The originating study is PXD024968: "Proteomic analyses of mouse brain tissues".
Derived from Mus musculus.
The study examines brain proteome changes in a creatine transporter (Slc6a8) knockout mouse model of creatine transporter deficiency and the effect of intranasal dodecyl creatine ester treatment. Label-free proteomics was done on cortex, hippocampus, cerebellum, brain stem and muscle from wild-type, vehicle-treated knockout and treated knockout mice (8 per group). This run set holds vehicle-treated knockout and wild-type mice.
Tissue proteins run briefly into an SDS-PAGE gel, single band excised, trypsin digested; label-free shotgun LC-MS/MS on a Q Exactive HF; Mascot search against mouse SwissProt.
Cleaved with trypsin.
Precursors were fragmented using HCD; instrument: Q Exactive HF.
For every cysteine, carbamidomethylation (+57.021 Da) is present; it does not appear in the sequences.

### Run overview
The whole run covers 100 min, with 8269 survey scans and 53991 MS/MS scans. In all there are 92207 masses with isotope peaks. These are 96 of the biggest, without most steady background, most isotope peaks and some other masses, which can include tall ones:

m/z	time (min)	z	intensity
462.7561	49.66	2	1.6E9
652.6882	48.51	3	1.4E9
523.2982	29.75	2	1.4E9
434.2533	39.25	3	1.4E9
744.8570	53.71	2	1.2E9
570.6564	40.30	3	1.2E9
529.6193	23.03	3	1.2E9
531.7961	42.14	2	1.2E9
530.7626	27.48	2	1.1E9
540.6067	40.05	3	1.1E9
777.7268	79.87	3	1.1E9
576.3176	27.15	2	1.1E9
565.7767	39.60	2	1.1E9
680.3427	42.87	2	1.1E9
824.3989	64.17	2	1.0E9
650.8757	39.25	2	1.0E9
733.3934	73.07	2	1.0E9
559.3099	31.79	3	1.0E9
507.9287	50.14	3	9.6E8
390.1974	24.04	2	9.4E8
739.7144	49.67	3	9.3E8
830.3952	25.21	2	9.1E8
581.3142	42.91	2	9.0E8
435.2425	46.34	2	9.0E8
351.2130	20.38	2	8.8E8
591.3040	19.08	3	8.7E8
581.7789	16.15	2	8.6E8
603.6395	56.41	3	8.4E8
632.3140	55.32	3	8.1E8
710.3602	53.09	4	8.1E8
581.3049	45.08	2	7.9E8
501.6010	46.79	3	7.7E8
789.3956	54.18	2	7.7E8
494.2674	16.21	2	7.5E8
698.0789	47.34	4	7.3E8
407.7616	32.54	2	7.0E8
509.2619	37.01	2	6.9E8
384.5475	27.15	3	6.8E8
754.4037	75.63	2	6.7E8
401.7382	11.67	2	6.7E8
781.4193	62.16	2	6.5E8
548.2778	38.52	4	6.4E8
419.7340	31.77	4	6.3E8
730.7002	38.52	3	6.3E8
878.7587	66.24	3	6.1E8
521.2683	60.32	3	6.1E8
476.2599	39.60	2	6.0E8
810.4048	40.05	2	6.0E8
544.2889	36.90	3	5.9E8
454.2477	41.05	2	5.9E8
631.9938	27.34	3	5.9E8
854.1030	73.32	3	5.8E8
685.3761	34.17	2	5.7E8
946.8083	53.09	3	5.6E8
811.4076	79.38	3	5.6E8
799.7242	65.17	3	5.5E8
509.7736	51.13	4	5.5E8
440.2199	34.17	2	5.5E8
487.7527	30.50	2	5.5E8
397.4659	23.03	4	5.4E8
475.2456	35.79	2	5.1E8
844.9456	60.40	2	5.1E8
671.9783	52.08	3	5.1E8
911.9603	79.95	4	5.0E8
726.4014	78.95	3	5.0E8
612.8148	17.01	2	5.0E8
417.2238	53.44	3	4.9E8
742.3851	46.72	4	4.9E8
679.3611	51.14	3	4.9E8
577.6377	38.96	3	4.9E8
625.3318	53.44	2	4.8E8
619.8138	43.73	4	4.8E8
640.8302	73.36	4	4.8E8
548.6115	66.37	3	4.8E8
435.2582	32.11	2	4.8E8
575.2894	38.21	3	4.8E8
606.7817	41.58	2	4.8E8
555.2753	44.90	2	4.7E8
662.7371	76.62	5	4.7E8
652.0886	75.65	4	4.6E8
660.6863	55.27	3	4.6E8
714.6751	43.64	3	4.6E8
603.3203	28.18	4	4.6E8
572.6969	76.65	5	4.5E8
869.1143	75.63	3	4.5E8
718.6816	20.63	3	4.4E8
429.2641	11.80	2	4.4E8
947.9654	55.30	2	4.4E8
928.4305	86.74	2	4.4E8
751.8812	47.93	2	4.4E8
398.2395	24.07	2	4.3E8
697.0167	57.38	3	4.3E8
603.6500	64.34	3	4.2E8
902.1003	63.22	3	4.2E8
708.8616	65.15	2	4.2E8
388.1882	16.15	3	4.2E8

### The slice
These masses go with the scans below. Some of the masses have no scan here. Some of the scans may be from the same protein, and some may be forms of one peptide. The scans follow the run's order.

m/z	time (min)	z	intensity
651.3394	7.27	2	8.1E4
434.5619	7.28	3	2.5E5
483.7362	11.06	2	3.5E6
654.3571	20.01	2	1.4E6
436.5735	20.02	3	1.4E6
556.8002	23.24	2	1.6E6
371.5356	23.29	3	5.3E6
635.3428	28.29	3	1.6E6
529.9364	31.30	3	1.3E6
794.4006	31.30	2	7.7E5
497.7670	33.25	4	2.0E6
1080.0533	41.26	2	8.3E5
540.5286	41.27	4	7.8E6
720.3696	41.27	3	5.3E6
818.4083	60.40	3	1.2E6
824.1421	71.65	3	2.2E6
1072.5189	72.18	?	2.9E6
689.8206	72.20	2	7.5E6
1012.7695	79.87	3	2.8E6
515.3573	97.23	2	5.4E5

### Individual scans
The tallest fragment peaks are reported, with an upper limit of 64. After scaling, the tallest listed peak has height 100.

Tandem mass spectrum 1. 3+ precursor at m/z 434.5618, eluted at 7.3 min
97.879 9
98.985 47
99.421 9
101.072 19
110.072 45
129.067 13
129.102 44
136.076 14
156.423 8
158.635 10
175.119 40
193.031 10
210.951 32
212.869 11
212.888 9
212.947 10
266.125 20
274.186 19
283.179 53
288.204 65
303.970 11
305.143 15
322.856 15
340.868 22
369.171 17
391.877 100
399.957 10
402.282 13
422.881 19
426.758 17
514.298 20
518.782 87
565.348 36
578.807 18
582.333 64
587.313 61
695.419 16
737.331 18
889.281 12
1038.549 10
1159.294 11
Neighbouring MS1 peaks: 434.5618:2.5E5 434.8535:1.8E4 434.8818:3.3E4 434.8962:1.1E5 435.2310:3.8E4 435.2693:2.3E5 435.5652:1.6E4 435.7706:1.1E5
Annotated peaks: y_1 (175.119) | y_2 (274.186) | y_3 (402.282) | y_4 (565.348) | y_4++ (283.179) | y_8++ (518.782) | y_9++ (587.313) | y_9+++ (391.877) | b_2 (129.067) | b_3 (266.125) | b_7 (737.331) | b_7++ (369.171) | y_9-NH3++ (578.807) | a_2 (101.072) | immonium H (110.072) | immonium Y (136.076)
Best match: GAHAREDYKVR (firm)

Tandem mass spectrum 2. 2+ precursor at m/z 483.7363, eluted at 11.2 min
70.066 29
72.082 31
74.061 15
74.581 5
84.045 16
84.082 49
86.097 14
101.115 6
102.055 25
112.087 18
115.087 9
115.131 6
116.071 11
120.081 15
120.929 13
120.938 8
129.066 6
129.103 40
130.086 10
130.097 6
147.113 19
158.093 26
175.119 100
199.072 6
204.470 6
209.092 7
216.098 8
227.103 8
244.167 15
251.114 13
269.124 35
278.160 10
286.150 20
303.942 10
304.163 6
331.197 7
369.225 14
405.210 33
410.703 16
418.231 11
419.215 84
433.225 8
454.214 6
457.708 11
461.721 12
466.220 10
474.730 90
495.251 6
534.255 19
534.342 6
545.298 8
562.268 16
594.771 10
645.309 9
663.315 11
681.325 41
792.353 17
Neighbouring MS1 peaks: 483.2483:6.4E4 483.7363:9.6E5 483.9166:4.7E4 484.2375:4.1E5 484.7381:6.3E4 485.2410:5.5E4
Annotated peaks: y_1 (175.119) | y_2 (304.163) | y_3 (405.210) | y_4 (534.255) | y_5 (681.325) | y_6++ (419.215) | b_2 (286.150) | b_3 (433.225) | b_4 (562.268) | b_5 (663.315) | b_6 (792.353) | y_1-NH3 (158.093) | y_6-NH3++ (410.703) | b_2-NH3 (269.124) | b_5-H2O (645.309) | a_1 (102.055) | precursor-H2O++ (474.730) | immonium T (74.061) | immonium E-H2O (84.045) | immonium R-NH3 (112.087) | immonium F (120.081)
Best match: ERFETER (firm)

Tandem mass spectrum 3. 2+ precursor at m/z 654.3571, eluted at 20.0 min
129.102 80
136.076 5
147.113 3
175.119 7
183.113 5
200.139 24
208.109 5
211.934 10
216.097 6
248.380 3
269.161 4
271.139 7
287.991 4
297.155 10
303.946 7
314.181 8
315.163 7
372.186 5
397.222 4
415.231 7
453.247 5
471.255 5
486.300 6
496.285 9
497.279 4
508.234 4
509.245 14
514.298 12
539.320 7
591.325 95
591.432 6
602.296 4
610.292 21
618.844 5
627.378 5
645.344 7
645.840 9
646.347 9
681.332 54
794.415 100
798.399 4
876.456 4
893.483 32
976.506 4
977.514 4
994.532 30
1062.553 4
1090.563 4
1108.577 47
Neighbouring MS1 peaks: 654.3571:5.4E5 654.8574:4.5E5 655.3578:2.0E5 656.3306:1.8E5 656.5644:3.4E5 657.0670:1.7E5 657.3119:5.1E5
Annotated peaks: y_1 (175.119) | y_5 (509.245) | y_6 (610.292) | y_7 (681.332) | y_8 (794.415) | y_9 (893.483) | y_10 (994.532) | y_11 (1108.577) | y_12++ (618.844) | b_2 (200.139) | b_3 (314.181) | b_4 (415.231) | b_5 (514.298) | b_6 (627.378) | y_9-NH3 (876.456) | y_10-NH3 (977.514) | y_11-H2O (1090.563) | b_2-NH3 (183.113) | b_3-NH3 (297.155) | b_4-H2O (397.222) | b_5-H2O (496.285) | a_5 (486.300) | precursor-H2O++ (645.344) | precursor-NH3++ (645.840) | internal NT (216.097) | internal NTV (315.163) | immonium Y (136.076) | precursor-NH3++ 13C (646.347)
Best match: AKNTVIATGGYGR (firm)

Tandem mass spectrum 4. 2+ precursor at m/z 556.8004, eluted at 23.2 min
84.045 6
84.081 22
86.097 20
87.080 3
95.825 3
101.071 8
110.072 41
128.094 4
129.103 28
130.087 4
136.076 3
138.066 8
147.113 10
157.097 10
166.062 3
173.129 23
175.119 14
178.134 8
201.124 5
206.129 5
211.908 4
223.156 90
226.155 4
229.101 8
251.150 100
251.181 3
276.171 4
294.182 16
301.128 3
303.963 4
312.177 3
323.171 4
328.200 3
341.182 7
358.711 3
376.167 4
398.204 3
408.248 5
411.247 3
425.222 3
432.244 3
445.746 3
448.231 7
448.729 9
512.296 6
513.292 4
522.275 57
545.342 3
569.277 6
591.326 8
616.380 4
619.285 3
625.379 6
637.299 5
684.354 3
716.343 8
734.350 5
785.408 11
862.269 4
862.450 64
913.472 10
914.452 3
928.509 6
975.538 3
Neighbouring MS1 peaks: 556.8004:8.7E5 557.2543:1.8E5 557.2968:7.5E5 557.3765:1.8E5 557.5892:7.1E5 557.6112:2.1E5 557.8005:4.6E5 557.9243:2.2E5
Annotated peaks: y_1 (147.113) | y_2 (294.182) | y_3 (425.222) | y_4 (522.275) | y_5 (637.299) | y_7 (862.450) | y_8 (975.538) | b_2 (251.150) | b_5 (591.326) | y_1-H2O (129.103) | y_1-NH3 (130.087) | y_2-H2O (276.171) | y_5-H2O (619.285) | a_2 (223.156) | internal PK (226.155) | internal PM (229.101) | internal PKD (341.182) | internal PMF (376.167) | internal PKDPM (569.277) | internal PKDPMF (716.343) | immonium K-NH3 (84.081) | immonium L/I (86.097) | immonium H (110.072)
Best match: HLPKDPMFK (firm)

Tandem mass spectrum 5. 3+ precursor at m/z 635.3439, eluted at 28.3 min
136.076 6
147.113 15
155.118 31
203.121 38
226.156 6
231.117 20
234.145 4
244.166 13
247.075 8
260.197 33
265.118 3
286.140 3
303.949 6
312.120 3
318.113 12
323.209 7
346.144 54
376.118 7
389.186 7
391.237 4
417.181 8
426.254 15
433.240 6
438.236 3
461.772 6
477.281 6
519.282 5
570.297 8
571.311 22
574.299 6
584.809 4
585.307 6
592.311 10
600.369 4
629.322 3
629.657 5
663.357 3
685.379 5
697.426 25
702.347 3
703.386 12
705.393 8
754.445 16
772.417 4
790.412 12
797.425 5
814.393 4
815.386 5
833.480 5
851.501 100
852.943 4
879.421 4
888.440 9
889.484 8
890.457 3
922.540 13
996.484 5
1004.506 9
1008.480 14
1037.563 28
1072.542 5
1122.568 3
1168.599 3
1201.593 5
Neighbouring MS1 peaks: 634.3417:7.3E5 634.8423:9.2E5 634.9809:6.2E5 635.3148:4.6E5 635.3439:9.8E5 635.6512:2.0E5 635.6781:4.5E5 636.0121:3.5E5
Annotated peaks: y_1 (147.113) | y_2 (244.166) | y_3 (391.237) | y_6 (703.386) | y_7 (790.412) | y_8 (889.484) | y_9 (1004.506) | y_16++ (852.943) | b_7 (685.379) | b_8 (772.417) | y_2-H2O (226.156) | b_12-H2O++ (592.311) | precursor-NH3+++ (629.657)
Best match: KATEIAASKDVSPSQFPK (good)
Apparently also in the isolation window: KFSAMHEFQNLHAQSK, charge 3, m/z 634.98; its peaks: y_2 (234.145) | y_4 (433.240) | y_5 (570.297) | y_7 (797.425) | y_10 (1201.593)

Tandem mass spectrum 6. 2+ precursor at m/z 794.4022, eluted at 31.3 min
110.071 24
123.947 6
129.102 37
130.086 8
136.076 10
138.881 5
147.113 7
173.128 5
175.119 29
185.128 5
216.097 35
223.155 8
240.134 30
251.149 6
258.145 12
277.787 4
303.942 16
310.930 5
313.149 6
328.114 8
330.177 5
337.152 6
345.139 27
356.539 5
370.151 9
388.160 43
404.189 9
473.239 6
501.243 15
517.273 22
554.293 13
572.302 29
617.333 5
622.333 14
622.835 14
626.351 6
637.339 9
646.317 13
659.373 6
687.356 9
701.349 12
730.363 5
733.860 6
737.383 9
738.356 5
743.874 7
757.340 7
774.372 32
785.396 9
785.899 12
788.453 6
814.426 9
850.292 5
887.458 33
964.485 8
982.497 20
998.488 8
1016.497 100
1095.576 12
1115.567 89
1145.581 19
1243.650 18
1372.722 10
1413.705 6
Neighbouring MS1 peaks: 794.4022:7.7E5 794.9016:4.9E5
Annotated peaks: y_1 (175.119) | y_3 (404.189) | y_4 (517.273) | y_5 (646.317) | y_6 (774.372) | y_7 (887.458) | y_8 (1016.497) | y_9 (1115.567) | y_10 (1243.650) | y_10++ (622.333) | y_11 (1372.722) | y_12++ (743.874) | b_2 (216.097) | b_3 (345.139) | b_4 (473.239) | b_5 (572.302) | b_6 (701.349) | b_7 (814.426) | b_12 (1413.705) | y_6-NH3 (757.340) | y_8-H2O (998.488) | b_3-NH3 (328.114) | b_5-H2O (554.293) | precursor-H2O++ (785.396) | precursor-NH3++ (785.899) | internal EK-H2O (240.134) | internal EK (258.145) | y_10++ 13C (622.835)
Best match: TNEKVELQELNDR (firm)

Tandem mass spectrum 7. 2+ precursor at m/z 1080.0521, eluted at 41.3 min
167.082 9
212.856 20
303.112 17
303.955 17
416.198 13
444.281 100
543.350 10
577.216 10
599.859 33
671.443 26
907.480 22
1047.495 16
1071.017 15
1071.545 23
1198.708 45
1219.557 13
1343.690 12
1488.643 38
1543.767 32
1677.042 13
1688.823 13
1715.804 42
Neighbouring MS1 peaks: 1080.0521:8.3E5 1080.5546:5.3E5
Annotated peaks: y_4 (444.281) | y_5 (543.350) | y_6 (671.443) | y_12 (1343.690) | y_14 (1543.767) | b_3 (303.112) | b_4 (416.198) | b_11 (1219.557) | b_14 (1488.643) | b_16 (1715.804) | precursor-NH3++ (1071.545)
Best match: ACALSIAESCRPGDKVPSIK (good)

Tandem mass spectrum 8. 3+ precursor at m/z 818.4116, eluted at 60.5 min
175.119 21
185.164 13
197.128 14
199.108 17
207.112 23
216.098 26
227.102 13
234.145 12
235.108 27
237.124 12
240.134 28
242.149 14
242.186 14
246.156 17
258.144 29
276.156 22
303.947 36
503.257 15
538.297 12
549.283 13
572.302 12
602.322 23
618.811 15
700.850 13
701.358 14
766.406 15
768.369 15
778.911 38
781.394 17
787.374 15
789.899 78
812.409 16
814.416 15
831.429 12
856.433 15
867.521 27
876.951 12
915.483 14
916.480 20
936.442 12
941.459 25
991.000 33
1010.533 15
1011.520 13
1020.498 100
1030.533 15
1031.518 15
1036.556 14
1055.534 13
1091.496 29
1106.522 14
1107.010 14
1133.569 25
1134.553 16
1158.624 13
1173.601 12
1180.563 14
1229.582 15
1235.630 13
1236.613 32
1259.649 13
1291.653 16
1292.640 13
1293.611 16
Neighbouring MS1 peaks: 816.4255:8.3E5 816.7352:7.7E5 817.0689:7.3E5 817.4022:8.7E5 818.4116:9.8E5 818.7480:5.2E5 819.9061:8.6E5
Relative to scan 6, this peptide measures about 865.42 Da heavier. Recurring here: that scan's b_2, b_5, b_6 and b_7.
Annotated peaks: y_2 (276.156) | y_14++ (876.951) | y_15++ (941.459) | y_16++ (991.000) | b_2 (216.098) | b_4++ (237.124) | b_5 (572.302) | b_6 (701.358) | b_7 (814.416) | y_2-H2O (258.144) | precursor-H2O+++ (812.409)
Best match: TNEKVELQELNDRFANYIEK (fair)

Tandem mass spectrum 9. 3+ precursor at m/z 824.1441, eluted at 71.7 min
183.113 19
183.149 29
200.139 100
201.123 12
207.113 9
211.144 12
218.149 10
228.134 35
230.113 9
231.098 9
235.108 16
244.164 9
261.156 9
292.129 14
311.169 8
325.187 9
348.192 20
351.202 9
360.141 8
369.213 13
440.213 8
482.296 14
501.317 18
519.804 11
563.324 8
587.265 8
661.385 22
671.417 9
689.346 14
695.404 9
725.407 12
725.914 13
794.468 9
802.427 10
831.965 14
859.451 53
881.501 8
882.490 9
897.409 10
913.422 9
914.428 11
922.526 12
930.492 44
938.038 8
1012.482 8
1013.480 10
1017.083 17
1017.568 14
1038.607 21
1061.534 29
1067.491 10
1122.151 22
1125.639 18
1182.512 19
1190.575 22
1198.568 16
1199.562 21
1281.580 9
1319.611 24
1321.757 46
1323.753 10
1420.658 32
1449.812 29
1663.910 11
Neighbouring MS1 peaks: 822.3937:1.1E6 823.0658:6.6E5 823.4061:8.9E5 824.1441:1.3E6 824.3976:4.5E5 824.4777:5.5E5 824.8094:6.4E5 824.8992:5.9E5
Annotated peaks: y_4 (501.317) | y_6 (671.417) | y_10 (1038.607) | y_10++ (519.804) | y_11 (1125.639) | y_11++ (563.324) | y_13 (1321.757) | y_13++ (661.385) | y_15 (1449.812) | y_15++ (725.407) | y_17++ (831.965) | y_18++ (881.501) | y_19++ (938.038) | y_21++ (1017.083) | y_23++ (1122.151) | b_2 (228.134) | b_3 (325.187) | b_9 (922.526) | a_2 (200.139) | internal PISA (369.213) | internal PISAL (482.296) | y_15++ 13C (725.914)
Best match: NLPISALVNVGAPVSPAQAGLPTRK (firm)
Apparently also in the isolation window: NLTEEMAGLDENIAK, charge 2, m/z 824.39; its peaks: y_2 (218.149) | b_5 (587.265) | y_6 (689.346) | y_7 (802.427) | y_8 (859.451) | y_9 (930.492) | y_10 (1061.534) | y_11 (1190.575) | y_12 (1319.611) | y_13 (1420.658)

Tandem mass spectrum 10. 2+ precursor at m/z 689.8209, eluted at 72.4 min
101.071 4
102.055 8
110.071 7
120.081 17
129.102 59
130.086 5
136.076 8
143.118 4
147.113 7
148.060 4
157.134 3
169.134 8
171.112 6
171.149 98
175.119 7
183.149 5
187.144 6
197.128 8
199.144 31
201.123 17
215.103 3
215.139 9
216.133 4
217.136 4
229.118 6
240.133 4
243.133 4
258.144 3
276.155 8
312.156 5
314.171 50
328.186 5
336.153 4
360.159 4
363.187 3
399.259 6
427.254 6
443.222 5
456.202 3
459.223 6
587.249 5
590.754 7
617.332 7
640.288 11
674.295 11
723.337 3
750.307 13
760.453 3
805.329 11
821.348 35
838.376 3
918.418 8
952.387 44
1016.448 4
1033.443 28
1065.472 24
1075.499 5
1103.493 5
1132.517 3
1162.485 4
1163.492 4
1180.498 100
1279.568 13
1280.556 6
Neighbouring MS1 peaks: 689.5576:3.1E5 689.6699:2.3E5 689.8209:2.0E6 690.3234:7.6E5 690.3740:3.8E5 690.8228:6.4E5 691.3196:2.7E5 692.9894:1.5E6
Annotated peaks: y_1 (147.113) | y_2 (276.155) | b_2 (215.103) | b_3 (328.186) | y_1-H2O (129.102) | y_1-NH3 (130.086) | y_2-H2O (258.144) | y_7-H2O (918.418) | y_8-H2O (1033.443) | immonium Q (101.071) | immonium E (102.055)
Best match: DVLDQWTNMEK (fair)

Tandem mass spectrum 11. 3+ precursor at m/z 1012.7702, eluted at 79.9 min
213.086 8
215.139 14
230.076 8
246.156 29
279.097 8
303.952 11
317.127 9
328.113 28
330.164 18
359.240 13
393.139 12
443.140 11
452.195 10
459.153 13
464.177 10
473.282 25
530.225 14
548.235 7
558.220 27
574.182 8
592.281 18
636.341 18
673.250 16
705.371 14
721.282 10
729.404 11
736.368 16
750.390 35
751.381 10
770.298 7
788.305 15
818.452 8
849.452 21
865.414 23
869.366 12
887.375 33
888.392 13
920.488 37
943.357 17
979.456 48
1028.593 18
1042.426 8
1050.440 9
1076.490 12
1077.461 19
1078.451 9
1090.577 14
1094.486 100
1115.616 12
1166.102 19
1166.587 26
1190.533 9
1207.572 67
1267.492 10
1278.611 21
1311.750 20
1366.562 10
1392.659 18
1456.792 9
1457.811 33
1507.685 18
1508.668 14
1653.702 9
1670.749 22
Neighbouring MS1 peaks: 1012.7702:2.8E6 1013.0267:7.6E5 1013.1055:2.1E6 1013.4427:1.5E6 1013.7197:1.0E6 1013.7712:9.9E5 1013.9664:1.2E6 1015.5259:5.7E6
Annotated peaks: y_2 (246.156) | y_3 (359.240) | y_4 (473.282) | y_5 (636.341) | y_6 (750.390) | y_7 (865.414) | y_8 (979.456) | y_9 (1094.486) | y_10 (1207.572) | y_11 (1278.611) | y_12 (1392.659) | y_13 (1507.685) | y_14 (1670.749) | y_20++ (1190.533) | b_2 (215.139) | b_3 (330.164) | b_7 (788.305) | b_8 (887.375) | b_9 (1050.440) | b_11 (1267.492) | b_12 (1366.562) | y_9-H2O (1076.490) | y_9-NH3 (1077.461) | y_14-NH3 (1653.702) | b_7-H2O (770.298) | b_8-H2O (869.366) | internal DP (213.086) | internal DN (230.076) | internal YD (279.097) | internal CGV (317.127) | internal DPD (328.113) | internal YDN (393.139) | internal DPDD (443.140) | internal PDDM (459.153) | internal YDNA (464.177) | internal PDDMV (558.220) | internal PDDMVY (721.282)
Best match: TLDPDDMVYCGVYDNALDNDNYNLAR (firm)

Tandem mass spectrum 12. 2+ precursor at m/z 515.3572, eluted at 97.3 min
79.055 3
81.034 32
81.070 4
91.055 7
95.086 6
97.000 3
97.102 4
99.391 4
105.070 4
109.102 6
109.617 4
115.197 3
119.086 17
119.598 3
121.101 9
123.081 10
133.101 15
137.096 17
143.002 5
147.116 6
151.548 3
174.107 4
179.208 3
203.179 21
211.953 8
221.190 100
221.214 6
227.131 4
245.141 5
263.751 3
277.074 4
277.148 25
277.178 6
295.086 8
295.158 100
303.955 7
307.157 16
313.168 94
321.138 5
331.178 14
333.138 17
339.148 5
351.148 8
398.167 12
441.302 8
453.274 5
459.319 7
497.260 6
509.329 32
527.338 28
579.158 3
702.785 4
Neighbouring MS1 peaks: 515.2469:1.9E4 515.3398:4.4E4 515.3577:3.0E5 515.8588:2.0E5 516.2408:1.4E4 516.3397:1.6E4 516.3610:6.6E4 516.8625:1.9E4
Annotated peaks: nothing assigned
Best match: unknown

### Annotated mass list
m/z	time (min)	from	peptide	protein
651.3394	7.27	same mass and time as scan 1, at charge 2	GAHAREDYKVR	Sdha
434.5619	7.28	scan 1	GAHAREDYKVR	Sdha
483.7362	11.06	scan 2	ERFETER	Ldb3
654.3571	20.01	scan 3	AKNTVIATGGYGR	Sdha
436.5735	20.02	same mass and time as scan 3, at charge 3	AKNTVIATGGYGR	Sdha
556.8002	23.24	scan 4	HLPKDPMFK	Cs
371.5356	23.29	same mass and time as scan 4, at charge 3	HLPKDPMFK	Cs
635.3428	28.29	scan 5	KATEIAASKDVSPSQFPK	Naca
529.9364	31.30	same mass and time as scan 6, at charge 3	TNEKVELQELNDR	Des (or a close relative)
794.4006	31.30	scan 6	TNEKVELQELNDR	Des (or a close relative)
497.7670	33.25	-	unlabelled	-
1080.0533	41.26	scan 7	ACALSIAESCRPGDKVPSIK	Sdha
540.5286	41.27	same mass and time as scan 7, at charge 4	ACALSIAESCRPGDKVPSIK	Sdha
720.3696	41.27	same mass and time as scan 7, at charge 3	ACALSIAESCRPGDKVPSIK	Sdha
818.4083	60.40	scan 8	TNEKVELQELNDRFANYIEK (uncertain)	Des, if the peptide is right
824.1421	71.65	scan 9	NLPISALVNVGAPVSPAQAGLPTRK	Naca
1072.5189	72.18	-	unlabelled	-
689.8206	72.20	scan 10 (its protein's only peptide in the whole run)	DVLDQWTNMEK (uncertain)	Acsm3, if the peptide is right (rests on one peptide)
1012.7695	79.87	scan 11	TLDPDDMVYCGVYDNALDNDNYNLAR	Agl
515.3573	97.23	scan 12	unlabelled	-

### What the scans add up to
- Scans 1, 3 and 7: 3 peptides of Succinate dehydrogenase [ubiquinone] flavoprotein subunit, mitochondrial (Sdha, Q8K2B3). These scans cover residues 249-261, 466-485 and 590-600 of its 664 residues.
- Scans 5 and 9: 2 peptides of Nascent polypeptide-associated complex subunit alpha, muscle-specific form (Naca, P70670). These scans cover residues 480-504 and 918-935 of its 2187 residues.